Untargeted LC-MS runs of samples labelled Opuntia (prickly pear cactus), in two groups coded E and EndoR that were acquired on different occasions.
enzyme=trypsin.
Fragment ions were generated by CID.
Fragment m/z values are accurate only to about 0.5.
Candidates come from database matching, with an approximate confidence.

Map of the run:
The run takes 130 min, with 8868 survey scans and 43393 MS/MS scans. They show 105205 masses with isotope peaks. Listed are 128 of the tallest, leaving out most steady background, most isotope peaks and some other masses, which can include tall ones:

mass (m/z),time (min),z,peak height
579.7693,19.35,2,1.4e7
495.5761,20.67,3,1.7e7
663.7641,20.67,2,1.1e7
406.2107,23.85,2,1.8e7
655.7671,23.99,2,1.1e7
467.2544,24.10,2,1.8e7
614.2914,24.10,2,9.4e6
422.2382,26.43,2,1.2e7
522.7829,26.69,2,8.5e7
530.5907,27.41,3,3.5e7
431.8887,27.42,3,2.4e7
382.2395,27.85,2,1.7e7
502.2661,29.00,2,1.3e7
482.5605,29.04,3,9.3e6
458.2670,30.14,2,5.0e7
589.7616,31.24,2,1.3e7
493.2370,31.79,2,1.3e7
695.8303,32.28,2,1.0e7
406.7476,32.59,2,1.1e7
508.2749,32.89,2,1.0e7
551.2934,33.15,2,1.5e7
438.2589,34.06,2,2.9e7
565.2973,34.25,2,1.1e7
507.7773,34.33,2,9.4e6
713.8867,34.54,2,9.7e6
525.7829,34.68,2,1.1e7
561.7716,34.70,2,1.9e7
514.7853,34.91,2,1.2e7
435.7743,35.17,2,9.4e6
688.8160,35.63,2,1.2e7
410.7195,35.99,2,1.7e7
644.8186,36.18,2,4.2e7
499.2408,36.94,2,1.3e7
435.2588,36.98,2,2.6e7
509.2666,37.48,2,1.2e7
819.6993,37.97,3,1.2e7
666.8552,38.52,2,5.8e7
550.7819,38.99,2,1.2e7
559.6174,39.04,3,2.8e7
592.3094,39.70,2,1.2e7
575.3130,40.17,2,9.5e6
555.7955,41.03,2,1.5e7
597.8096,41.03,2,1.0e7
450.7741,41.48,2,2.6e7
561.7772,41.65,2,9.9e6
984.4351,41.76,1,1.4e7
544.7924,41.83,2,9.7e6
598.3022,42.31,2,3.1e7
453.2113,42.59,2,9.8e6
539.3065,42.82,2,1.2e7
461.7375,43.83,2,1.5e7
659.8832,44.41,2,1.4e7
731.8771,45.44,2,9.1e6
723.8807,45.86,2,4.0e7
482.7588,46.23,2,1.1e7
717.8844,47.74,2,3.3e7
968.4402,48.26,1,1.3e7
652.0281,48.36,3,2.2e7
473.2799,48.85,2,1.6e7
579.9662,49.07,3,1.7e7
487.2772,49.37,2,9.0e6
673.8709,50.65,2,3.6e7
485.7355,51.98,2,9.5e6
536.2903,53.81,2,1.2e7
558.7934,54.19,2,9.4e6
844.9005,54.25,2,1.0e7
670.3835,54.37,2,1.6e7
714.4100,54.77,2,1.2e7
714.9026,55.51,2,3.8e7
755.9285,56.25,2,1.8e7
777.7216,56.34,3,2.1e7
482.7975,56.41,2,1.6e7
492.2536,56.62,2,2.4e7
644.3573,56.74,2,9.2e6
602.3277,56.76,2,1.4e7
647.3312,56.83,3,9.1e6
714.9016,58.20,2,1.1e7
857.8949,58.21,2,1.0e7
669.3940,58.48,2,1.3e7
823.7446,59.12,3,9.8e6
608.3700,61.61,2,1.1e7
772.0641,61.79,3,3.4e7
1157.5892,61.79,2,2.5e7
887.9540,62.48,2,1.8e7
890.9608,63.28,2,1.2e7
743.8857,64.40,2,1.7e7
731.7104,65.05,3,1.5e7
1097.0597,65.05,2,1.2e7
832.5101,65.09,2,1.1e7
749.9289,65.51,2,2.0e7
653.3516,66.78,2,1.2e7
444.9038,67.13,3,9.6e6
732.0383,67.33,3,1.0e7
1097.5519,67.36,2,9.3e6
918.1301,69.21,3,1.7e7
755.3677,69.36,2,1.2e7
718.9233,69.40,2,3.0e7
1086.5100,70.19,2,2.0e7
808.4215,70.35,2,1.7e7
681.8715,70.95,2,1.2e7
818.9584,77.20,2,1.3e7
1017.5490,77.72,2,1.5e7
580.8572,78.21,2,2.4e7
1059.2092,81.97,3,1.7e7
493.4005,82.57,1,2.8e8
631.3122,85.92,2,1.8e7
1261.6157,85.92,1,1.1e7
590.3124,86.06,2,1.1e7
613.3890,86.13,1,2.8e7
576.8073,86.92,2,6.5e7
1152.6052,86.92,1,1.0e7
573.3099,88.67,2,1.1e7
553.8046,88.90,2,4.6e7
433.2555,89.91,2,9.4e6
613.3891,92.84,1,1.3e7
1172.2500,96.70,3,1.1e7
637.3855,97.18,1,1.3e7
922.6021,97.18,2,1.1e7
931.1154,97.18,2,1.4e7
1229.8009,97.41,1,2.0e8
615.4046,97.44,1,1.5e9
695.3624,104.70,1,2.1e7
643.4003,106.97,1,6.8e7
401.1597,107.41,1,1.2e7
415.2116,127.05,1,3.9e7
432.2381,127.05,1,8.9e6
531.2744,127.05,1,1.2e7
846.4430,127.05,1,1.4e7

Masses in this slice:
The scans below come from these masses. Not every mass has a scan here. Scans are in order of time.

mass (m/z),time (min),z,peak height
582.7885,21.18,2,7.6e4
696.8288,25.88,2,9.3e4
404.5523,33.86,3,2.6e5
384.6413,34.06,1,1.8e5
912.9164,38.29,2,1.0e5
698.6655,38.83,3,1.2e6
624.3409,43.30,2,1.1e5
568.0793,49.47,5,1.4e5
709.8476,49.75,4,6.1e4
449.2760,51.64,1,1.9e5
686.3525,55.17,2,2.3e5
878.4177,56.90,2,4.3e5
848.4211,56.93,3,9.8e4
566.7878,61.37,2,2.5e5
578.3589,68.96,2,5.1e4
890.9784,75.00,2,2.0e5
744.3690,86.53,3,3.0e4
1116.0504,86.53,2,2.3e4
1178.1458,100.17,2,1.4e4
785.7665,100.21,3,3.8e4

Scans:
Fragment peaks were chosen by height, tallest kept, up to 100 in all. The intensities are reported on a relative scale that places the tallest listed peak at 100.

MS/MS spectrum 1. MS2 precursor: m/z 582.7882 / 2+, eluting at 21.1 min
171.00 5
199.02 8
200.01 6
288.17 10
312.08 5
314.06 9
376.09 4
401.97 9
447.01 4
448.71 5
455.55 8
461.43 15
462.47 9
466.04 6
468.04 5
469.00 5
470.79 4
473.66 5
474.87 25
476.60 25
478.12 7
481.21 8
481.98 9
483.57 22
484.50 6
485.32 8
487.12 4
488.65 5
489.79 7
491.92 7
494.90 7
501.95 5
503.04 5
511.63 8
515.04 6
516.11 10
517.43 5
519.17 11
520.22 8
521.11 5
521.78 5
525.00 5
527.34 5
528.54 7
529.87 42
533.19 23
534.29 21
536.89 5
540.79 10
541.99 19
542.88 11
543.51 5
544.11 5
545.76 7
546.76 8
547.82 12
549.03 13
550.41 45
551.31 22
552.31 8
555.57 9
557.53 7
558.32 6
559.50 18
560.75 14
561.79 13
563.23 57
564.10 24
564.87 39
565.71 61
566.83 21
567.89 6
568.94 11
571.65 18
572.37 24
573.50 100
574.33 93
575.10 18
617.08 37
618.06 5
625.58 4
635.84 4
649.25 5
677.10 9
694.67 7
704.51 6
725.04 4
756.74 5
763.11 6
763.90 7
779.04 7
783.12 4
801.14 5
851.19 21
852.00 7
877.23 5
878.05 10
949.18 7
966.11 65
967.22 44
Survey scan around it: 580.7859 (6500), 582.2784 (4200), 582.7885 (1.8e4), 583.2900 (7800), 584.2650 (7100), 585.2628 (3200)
Possible sequences:
* VVDSM[+15.9949]TNNLR (prob. 0.99)
Fragment matches:
573.50	p-H2O^2+
966.11	y8
967.22	y8 isotope
617.08	y5
533.19	y9^2+
483.57	y8^2+
851.19	y7
516.11	y4
288.17	y2
401.97	y3
314.06	b3
199.02	b2
852.00	y7 isotope
949.18	y8-NH3
763.11	b7
877.23	b8
618.06	y5 isotope
171.00	a2

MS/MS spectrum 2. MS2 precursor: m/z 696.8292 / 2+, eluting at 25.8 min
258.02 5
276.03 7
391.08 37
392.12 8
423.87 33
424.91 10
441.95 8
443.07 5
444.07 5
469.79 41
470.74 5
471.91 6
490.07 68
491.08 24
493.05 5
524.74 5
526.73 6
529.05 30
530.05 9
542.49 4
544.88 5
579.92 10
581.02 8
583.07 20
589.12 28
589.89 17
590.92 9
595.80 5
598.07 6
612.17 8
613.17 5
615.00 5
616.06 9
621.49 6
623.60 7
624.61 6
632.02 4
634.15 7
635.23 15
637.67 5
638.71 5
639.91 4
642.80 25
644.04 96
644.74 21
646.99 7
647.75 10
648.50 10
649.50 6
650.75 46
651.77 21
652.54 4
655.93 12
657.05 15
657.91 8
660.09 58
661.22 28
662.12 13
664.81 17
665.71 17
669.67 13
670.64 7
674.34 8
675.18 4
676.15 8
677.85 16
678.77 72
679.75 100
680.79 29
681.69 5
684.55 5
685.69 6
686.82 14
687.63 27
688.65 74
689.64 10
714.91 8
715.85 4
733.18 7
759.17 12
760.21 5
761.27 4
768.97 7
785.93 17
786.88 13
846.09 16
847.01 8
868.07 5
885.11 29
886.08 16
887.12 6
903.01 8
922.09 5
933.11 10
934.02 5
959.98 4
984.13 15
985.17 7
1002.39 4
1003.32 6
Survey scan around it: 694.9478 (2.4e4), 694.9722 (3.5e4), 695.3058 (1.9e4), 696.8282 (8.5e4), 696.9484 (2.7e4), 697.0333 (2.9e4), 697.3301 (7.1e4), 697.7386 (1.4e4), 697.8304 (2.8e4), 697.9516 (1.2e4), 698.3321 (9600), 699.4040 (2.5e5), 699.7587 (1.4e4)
Possible sequences:
* ESENSSVAVVDEK (prob. 0.99)
Fragment matches:
688.65	p-NH3^2+
490.07	y4
660.09	y6
391.08	y3
423.87	y8^2+
529.05	b5-H2O
589.12	y5
661.22	y6 isotope
687.63	p-H2O^2+
491.08	y4 isotope
759.17	y7
616.06	b6-H2O
392.12	y3 isotope
441.95	b4-H2O
276.03	y2
634.15	b6
733.18	b7
258.02	y2-H2O
760.21	y7 isotope
1002.39	b10

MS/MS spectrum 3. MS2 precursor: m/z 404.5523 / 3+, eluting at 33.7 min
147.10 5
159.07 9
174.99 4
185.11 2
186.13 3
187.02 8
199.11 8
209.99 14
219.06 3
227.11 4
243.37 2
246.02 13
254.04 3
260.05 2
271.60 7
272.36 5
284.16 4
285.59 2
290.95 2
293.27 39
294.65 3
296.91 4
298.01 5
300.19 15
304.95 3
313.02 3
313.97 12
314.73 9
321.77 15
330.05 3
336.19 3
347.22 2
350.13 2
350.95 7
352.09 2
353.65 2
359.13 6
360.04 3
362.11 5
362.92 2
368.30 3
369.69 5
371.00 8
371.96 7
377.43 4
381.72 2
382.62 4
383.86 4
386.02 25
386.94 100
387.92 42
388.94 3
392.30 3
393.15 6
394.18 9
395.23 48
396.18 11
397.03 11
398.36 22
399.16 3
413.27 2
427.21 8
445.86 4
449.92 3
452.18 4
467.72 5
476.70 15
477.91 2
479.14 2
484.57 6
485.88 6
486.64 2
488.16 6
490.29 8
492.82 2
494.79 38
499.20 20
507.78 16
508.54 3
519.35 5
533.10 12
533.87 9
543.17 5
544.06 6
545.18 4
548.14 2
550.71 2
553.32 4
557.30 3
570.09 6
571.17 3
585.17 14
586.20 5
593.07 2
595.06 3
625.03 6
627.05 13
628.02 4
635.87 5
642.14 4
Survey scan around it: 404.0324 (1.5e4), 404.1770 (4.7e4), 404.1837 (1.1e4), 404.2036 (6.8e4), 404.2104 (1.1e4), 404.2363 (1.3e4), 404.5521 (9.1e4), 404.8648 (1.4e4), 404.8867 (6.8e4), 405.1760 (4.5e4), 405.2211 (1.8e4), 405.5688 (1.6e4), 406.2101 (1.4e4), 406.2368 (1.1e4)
Possible sequences:
* VHEFGGPEVLK (prob. 0.65)
* something unlisted (prob. 0.35)
Fragment matches:
293.27	y5^2+
321.77	y6^2+
476.70	b9^2+
585.17	y5
147.10	y1
586.20	y5 isotope

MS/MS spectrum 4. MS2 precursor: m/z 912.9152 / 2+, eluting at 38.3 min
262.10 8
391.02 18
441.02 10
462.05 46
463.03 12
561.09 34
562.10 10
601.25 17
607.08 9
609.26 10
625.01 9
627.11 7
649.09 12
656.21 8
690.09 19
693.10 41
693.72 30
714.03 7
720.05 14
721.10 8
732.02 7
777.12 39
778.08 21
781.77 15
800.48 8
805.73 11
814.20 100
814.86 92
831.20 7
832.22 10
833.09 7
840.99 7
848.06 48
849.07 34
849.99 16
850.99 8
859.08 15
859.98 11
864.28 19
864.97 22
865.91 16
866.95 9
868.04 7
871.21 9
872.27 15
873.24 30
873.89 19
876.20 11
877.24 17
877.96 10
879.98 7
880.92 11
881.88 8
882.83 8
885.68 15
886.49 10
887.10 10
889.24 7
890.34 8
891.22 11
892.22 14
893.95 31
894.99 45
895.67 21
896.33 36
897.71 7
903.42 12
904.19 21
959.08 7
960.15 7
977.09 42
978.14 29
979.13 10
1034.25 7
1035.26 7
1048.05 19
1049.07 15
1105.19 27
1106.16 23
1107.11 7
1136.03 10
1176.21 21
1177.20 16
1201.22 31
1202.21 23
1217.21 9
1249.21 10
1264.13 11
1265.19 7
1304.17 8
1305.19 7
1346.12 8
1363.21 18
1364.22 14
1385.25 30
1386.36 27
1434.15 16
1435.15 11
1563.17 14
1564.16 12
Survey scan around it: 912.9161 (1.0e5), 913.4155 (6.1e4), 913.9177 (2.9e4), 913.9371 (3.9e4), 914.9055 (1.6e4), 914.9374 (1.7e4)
Possible sequences:
* VYEEQAQEASEVAESR (prob. 0.99)
Fragment matches:
848.06	b7 or y8
462.05	y4
977.09	y9 or b8
777.12	y7
561.09	y5
1105.19	y10
1106.16	y10 isotope
1176.21	y11
778.08	y7 isotope
1048.05	b9
690.09	y6
1363.21	b12
391.02	y3
1177.20	y11 isotope
1049.07	b9 isotope
781.77	y14^2+
1364.22	b12 isotope
720.05	b6
463.03	y4 isotope
649.09	b5
1264.13	b11
562.10	y5 isotope
721.10	b6 isotope
1304.17	y12
1305.19	y12 isotope
1265.19	b11 isotope

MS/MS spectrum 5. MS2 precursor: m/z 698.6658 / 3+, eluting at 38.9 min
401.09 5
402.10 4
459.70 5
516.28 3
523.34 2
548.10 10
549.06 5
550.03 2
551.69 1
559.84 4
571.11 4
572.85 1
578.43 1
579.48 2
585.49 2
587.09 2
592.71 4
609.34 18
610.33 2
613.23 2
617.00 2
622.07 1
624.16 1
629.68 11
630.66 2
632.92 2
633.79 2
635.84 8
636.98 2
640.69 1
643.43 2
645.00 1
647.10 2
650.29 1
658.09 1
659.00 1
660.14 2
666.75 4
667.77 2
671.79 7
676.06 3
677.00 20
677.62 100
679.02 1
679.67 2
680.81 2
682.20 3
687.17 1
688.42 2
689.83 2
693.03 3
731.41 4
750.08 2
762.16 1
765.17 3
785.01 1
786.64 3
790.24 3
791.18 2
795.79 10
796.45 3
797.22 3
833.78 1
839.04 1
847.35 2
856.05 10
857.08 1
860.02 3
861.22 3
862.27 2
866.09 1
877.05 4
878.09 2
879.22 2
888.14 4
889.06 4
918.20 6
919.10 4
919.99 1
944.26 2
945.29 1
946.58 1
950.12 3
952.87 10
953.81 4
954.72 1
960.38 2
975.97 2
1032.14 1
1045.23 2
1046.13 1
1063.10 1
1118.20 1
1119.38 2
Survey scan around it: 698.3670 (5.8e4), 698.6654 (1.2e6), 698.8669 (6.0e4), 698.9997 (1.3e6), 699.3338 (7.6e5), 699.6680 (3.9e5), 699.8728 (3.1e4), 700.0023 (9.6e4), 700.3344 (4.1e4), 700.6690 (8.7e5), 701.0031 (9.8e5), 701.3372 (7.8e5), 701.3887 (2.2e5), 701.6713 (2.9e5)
Possible sequences:
* [+42.0106]-M[+15.9949]EGKEEDVSLGANKFPER (prob. 0.99)
Fragment matches:
609.34	y11^2+
629.68	y17-H2O^3+
952.87	y17^2+
548.10	y4
795.79	y14^2+
918.20	y8
401.09	y3
549.06	y4 isotope
559.84	y10^2+
877.05	b7
666.75	y12^2+
731.41	y13^2+
790.24	y6
861.22	y7
676.06	y5
791.18	y6 isotope
878.09	b7 isotope
862.27	y7 isotope

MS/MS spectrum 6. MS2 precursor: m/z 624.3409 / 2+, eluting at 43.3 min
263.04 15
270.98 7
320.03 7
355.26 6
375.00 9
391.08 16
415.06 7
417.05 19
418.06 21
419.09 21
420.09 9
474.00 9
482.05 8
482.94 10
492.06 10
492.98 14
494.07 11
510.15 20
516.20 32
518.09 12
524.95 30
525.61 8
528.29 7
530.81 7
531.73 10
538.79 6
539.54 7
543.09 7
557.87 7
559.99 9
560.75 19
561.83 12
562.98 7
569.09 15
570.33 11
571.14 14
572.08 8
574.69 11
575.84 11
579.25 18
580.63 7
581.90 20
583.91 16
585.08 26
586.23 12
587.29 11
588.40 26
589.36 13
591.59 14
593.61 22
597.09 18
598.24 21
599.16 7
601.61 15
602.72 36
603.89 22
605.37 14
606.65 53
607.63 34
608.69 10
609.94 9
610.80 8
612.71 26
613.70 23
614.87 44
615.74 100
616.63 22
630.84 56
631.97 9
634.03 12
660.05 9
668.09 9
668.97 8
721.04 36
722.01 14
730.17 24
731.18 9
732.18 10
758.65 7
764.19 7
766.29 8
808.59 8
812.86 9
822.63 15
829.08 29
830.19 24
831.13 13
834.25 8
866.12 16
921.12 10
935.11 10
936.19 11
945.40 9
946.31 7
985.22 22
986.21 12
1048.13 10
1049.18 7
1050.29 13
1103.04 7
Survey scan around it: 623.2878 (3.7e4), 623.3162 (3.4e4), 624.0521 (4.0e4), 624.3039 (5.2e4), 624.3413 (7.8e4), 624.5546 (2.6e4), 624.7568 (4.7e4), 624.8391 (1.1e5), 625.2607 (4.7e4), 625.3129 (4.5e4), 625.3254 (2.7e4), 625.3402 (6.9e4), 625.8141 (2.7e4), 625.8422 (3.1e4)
Possible sequences:
* YVGVVDVVNQR (prob. 0.99)
Fragment matches:
516.20	y4
829.08	y7
730.17	y6
985.22	y9
417.05	y3
391.08	a4
263.04	b2
518.09	b5
986.21	y9 isotope
732.18	b7
731.18	y6 isotope
945.40	b9
320.03	b3
946.31	b9 isotope
415.06	y7^2+

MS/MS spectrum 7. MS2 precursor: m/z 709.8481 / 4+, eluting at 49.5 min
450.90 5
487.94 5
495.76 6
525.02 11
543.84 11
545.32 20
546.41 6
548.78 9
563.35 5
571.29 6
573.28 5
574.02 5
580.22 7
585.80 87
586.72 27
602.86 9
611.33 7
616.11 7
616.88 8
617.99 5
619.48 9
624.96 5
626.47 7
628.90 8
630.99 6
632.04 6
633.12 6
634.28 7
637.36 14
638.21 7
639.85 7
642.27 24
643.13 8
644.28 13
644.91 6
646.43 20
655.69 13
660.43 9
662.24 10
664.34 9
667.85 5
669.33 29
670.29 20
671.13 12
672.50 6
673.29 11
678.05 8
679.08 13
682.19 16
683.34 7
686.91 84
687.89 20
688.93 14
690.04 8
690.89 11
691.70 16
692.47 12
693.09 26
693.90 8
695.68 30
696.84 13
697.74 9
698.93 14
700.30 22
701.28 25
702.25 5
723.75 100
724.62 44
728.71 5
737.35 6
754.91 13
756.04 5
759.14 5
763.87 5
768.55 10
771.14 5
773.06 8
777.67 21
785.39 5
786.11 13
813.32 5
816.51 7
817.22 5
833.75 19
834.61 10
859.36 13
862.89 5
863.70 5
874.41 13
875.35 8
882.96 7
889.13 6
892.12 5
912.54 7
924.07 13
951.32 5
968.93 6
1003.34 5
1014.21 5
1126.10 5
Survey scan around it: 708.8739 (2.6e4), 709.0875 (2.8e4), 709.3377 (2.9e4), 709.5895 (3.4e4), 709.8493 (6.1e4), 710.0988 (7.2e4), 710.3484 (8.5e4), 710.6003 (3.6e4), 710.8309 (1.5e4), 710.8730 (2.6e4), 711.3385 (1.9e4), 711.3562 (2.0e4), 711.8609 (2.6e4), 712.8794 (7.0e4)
Possible sequences:
* ADVHEPEVIVDSVYLPPGPDHNSHGR (prob. 0.90)
Fragment matches:
723.75	y13^2+
585.80	y11^2+
686.91	b13-H2O^2+ or y19^3+
695.68	b13^2+
777.67	b14^2+
646.43	b12^2+
545.32	b10^2+ or y15^3+
874.41	y16^2+
924.07	y17^2+
859.36	b8-H2O
768.55	b14-H2O^2+
602.86	b11^2+

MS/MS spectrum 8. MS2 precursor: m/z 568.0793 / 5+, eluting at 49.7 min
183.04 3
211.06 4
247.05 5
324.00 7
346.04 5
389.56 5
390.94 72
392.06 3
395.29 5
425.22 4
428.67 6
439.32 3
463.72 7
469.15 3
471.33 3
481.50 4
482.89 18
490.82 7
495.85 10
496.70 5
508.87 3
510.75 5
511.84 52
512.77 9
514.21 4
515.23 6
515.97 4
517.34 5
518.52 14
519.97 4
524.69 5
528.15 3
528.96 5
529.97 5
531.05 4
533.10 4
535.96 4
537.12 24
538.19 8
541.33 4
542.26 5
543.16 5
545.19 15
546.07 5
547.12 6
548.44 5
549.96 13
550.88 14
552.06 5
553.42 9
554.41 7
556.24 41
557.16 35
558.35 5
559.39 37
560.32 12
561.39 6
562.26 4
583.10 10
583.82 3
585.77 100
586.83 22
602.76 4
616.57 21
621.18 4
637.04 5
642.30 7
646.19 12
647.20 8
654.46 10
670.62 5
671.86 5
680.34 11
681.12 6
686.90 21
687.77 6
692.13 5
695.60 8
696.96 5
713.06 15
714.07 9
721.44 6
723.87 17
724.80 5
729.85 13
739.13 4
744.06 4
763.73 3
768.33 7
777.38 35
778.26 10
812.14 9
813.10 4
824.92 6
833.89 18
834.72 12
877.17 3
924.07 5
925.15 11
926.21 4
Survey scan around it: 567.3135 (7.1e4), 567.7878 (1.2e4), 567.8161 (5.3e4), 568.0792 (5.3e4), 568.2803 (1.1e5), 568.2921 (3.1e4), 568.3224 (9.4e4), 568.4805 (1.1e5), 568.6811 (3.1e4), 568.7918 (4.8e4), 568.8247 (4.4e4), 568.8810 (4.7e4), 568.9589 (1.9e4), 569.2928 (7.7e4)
Same neutral mass as scan 7, at another charge and at about the same time. Recurring here: that scan's b14^2+, y11^2+ and y13^2+.
Possible sequences:
* ADVHEPEVIVDSVYLPPGPDHNSHGR (prob. 0.90)
Fragment matches:
585.77	y11^2+
777.38	b14^2+
616.57	y17^3+
833.89	b15^2+
723.87	y13^2+
545.19	y15^3+ or b10^2+
495.85	b9^2+

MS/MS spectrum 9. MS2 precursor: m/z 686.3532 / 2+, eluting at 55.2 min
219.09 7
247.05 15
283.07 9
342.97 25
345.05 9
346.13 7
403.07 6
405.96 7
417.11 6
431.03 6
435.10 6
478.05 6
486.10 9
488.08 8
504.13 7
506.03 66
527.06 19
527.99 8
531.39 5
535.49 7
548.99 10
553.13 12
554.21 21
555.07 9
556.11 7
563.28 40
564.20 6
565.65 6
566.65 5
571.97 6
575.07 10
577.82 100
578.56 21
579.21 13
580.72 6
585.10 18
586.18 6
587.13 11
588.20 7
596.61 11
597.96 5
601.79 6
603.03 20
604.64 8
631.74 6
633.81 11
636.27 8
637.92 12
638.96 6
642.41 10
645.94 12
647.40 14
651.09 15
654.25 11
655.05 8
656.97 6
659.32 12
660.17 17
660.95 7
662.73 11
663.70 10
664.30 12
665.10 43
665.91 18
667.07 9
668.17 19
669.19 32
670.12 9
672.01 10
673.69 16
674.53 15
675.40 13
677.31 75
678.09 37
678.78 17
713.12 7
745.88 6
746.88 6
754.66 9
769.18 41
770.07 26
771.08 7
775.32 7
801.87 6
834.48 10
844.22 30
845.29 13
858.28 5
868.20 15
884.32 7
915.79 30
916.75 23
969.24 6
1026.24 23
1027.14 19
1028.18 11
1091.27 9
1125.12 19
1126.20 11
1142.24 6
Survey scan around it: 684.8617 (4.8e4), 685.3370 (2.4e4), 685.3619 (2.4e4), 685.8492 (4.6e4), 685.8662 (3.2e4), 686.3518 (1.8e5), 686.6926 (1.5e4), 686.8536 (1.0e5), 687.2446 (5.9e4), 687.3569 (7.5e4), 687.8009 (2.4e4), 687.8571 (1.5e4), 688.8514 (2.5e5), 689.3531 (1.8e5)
Possible sequences:
* VFVGTVSEFC[+57.0215]VK (prob. 0.99)
Fragment matches:
677.31	p-H2O^2+
665.10	y5-NH3
769.18	y6
563.28	y10^2+
770.07	y6 isotope
1026.24	y9
603.03	b6
1027.14	y9 isotope
585.10	b6-H2O
665.91	y5-NH3 isotope
868.20	y7
247.05	b2
553.13	y4
486.10	b5-H2O
405.96	y3
504.13	b5
219.09	a2
403.07	b4
969.24	y8
586.18	b6-H2O isotope

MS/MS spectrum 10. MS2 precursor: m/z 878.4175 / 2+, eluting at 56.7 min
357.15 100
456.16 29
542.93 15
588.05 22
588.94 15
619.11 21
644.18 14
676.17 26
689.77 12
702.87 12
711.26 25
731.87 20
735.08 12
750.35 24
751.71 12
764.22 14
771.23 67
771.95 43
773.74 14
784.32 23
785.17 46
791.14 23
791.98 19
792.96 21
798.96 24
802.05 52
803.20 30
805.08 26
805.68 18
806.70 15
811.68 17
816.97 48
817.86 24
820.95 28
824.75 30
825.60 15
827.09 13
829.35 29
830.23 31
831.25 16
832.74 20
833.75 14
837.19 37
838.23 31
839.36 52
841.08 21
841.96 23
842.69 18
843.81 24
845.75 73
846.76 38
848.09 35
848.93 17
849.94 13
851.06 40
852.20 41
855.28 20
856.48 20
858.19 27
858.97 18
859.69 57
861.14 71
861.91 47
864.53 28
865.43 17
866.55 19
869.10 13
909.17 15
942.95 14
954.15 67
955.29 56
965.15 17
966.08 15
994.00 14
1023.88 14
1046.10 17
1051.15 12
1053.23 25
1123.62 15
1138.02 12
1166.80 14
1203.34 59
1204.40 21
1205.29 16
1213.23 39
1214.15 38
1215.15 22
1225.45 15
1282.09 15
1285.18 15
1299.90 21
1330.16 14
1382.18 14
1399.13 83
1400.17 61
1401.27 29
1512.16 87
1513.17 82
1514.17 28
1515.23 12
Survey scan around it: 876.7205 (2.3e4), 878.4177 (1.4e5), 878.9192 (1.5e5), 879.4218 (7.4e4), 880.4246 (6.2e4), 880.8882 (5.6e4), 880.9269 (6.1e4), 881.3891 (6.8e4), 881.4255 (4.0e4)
Possible sequences:
* DVQEAC[+57.0215]VYDGYVLPK (prob. 0.99)
Fragment matches:
357.15	y3
1399.13	b12
771.23	y13^2+
954.15	y8
1400.17	b12 isotope
802.05	b7
1213.23	y10
803.20	b7 isotope
456.16	y4
676.17	y6
1053.23	y9
791.14	y7
619.11	y5
965.15	b8
542.93	b5
869.10	p-H2O^2+
702.87	b6

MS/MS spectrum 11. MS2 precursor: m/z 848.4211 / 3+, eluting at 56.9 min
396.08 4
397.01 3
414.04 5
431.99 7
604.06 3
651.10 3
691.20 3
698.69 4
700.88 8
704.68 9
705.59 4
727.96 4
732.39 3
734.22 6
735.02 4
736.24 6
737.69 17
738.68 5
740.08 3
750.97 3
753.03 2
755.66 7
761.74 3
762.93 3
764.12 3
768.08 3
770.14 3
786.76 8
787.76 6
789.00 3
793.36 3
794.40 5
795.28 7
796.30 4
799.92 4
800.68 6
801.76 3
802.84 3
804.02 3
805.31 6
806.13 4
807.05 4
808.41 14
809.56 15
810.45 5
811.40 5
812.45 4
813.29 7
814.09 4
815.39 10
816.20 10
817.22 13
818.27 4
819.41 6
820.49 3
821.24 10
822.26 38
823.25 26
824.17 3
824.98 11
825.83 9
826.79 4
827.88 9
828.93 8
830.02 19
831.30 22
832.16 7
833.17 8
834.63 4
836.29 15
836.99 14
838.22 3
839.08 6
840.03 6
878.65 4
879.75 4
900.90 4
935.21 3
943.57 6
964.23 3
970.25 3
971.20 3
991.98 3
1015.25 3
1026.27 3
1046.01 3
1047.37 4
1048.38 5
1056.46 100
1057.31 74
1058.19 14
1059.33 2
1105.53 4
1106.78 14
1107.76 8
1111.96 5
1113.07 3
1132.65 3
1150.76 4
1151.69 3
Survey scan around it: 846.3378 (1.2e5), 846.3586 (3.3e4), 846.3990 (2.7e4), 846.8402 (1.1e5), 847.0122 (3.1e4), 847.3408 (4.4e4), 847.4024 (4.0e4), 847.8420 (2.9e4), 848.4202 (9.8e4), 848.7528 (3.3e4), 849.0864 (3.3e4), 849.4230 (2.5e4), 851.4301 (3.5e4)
Possible sequences:
* AGDSTPEELATATQVHGDYLAIQR (prob. 0.60)
* something unlisted (prob. 0.40)
Fragment matches:
1056.46	y19^2+
822.26	y15^2+
786.76	y14^2+

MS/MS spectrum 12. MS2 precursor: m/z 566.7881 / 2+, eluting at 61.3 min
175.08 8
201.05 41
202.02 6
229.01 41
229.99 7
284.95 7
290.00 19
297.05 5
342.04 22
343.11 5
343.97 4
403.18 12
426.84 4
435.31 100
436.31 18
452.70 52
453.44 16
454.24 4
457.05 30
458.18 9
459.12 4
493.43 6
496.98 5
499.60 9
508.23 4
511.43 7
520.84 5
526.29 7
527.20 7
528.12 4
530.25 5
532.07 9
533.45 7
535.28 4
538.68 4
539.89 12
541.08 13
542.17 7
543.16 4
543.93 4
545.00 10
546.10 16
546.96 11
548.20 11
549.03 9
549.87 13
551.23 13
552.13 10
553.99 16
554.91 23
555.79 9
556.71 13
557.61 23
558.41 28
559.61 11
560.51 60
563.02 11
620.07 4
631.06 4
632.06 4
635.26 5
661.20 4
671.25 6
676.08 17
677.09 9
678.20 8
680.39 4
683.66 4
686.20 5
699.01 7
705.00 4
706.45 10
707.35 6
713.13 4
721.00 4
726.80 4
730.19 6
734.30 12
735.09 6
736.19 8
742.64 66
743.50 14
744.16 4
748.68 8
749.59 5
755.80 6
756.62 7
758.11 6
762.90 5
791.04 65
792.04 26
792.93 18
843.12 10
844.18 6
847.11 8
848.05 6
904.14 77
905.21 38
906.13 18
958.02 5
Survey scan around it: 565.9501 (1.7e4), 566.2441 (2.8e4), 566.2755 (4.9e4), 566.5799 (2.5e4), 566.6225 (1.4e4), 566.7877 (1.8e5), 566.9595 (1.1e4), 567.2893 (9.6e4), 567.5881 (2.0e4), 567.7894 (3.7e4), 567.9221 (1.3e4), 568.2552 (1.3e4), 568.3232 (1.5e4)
Possible sequences:
* DIIDLC[+57.0215]LDR (prob. 0.98)
Fragment matches:
904.14	y7
791.04	y6
452.70	y7^2+
229.01	b2
201.05	a2
905.21	y7 isotope
457.05	b4
792.04	y6 isotope
557.61	p-H2O^2+
342.04	b3
290.00	y2
676.08	y5
546.10	y4-NH3
403.18	y3
563.02	y4
458.18	b4 isotope
677.09	y5 isotope
175.08	y1
730.19	b6

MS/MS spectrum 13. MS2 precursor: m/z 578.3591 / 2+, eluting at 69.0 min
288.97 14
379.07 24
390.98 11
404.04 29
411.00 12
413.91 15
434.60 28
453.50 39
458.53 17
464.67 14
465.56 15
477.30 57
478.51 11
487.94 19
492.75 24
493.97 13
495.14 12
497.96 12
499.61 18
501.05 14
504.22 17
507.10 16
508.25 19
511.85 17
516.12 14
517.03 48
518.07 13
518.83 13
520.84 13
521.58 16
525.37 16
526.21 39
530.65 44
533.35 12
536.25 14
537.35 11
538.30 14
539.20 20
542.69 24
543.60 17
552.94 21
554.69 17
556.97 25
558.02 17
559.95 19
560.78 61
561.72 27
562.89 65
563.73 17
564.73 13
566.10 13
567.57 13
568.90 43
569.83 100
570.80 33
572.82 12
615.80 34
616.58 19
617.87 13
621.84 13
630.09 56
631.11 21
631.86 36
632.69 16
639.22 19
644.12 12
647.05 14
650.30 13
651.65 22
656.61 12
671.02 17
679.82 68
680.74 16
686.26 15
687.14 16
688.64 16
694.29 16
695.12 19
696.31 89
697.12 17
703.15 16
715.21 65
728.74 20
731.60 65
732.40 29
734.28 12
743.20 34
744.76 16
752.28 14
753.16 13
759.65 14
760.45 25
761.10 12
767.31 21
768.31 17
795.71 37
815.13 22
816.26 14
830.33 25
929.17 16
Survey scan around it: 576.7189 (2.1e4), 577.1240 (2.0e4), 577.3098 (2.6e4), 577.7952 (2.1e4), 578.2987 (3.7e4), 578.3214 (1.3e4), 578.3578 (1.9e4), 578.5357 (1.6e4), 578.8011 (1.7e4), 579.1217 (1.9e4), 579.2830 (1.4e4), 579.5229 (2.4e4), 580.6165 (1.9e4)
Possible sequences:
* LLVSLILDNR (prob. 0.99)
Fragment matches:
630.09	y5
517.03	y4
568.90	p-H2O^2+
526.21	b5
743.20	y6
404.04	y3
830.33	y7
631.11	y5 isotope
639.22	b6
752.28	b7
288.97	y2
518.07	y4 isotope

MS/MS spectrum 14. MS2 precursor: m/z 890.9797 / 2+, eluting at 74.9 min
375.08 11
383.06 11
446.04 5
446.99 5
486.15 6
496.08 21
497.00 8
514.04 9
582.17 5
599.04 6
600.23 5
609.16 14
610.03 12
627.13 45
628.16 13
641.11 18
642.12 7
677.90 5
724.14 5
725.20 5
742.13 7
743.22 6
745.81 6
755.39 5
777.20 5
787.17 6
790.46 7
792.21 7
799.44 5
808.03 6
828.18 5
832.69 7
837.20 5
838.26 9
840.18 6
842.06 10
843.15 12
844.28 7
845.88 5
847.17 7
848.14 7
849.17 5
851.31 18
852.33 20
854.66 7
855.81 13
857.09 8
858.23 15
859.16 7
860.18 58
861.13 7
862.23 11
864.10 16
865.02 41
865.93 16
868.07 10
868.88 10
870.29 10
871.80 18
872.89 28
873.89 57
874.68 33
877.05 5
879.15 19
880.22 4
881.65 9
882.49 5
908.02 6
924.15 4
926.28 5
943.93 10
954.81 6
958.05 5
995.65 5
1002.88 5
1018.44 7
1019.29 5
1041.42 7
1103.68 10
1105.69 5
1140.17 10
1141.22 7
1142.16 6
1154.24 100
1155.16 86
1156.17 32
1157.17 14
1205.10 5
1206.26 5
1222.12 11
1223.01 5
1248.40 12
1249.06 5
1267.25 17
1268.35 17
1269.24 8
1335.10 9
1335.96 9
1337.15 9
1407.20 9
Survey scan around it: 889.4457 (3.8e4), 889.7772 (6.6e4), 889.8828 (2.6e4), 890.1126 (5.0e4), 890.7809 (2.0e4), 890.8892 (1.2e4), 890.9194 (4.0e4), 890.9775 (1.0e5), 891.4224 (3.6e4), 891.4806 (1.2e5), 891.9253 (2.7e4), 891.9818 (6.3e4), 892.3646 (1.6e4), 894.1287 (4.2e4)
Possible sequences:
* SLAEILPLSDTPGGPWK (prob. 0.99)
Fragment matches:
1154.24	y11
1155.16	y11 isotope
627.13	b6
496.08	b5-H2O
641.11	y6
1267.25	y12
609.16	b6-H2O
628.16	b6 isotope
383.06	b4-H2O
881.65	p-H2O^2+
514.04	b5
497.00	b5-H2O isotope
857.09	y8
642.12	y6 isotope
742.13	y7
486.15	a5
840.18	y8-NH3
837.20	b8
926.28	y9-H2O

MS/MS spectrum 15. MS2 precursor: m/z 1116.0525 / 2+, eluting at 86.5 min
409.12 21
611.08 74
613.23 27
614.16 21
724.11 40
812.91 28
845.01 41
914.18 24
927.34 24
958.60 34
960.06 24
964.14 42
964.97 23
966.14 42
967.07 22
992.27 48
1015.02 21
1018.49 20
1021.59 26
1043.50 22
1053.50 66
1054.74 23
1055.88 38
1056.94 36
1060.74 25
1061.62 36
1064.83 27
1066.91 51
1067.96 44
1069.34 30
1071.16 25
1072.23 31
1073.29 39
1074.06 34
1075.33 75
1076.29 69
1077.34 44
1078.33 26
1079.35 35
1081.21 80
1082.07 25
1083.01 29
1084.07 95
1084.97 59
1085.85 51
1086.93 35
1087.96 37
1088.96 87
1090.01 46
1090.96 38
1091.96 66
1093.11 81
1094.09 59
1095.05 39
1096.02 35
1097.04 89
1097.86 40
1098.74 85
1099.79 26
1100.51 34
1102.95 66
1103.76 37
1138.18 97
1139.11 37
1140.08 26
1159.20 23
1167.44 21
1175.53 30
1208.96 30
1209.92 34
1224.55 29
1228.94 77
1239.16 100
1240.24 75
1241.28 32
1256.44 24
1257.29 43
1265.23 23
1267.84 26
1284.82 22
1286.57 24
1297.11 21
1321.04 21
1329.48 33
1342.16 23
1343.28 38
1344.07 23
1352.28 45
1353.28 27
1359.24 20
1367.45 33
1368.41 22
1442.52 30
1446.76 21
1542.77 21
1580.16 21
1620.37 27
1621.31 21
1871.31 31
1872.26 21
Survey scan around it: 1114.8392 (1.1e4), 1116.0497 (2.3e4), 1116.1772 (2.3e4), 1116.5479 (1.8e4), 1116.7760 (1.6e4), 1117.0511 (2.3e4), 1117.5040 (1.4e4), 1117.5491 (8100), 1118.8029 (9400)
Possible sequences:
* M[+15.9949]LVYQDLLTGDELLSDSFR (prob. 0.99)
Fragment matches:
1239.16	y11
1138.18	y10
1093.11	b9
1081.21	y9
1240.24	y11 isotope
611.08	y5
1094.09	b9 isotope
992.27	b8
1352.28	y12
966.14	y8
724.11	y6
1139.11	y10 isotope
1353.28	y12 isotope
1620.37	b14
1082.07	y9 isotope
927.34	y16-H2O^2+
1265.23	b11
967.07	y8 isotope
409.12	y3
1621.31	b14 isotope

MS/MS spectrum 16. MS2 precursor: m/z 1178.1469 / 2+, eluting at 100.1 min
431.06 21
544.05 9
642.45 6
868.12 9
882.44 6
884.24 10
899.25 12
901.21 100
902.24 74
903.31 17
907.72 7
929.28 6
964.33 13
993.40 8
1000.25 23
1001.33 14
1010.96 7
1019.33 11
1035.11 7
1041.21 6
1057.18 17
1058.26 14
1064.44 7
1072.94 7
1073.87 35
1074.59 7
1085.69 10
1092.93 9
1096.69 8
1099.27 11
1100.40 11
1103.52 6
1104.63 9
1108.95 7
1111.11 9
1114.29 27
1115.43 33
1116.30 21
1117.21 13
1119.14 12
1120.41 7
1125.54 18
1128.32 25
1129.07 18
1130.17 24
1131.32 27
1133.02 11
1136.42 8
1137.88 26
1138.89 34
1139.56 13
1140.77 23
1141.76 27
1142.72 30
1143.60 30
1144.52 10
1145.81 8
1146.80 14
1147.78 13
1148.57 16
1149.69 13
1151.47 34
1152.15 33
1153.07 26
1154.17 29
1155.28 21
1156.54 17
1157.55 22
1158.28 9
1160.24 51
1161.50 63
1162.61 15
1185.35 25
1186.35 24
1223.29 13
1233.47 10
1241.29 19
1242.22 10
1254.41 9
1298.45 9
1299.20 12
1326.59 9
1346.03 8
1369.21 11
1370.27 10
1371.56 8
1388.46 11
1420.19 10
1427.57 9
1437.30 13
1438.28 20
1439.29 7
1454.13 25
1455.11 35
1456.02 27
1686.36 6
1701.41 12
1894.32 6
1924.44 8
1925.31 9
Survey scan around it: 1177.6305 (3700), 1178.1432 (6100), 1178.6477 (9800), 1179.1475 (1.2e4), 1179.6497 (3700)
Possible sequences:
* ELDALLSDEALANVPFLILGNK (prob. 0.99)
Fragment matches:
901.21	y8
902.24	y8 isotope
1114.29	y10
1185.35	y11
1000.25	y9
431.06	y4
1241.29	b12
1057.18	b10
1001.33	y9 isotope
1058.26	b10 isotope
1223.29	b12-H2O
1242.22	b12 isotope
884.24	y8-NH3
1298.45	y12
544.05	y5
907.72	y17^2+

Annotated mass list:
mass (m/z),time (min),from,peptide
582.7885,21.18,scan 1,VVDSM[+15.9949]TNNLR
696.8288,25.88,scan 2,ESENSSVAVVDEK
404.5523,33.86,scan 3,VHEFGGPEVLK (uncertain)
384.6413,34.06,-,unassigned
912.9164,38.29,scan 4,VYEEQAQEASEVAESR
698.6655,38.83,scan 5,[+42.0106]-M[+15.9949]EGKEEDVSLGANKFPER
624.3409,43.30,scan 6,YVGVVDVVNQR
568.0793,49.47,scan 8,ADVHEPEVIVDSVYLPPGPDHNSHGR
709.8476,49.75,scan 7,ADVHEPEVIVDSVYLPPGPDHNSHGR
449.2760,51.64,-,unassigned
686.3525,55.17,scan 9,VFVGTVSEFC[+57.0215]VK
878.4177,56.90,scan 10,DVQEAC[+57.0215]VYDGYVLPK
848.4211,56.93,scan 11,AGDSTPEELATATQVHGDYLAIQR (uncertain)
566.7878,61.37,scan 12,DIIDLC[+57.0215]LDR
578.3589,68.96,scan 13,LLVSLILDNR
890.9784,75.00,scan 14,SLAEILPLSDTPGGPWK
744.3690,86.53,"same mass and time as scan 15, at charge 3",M[+15.9949]LVYQDLLTGDELLSDSFR
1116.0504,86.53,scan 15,M[+15.9949]LVYQDLLTGDELLSDSFR
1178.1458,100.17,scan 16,ELDALLSDEALANVPFLILGNK
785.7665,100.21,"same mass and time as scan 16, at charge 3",ELDALLSDEALANVPFLILGNK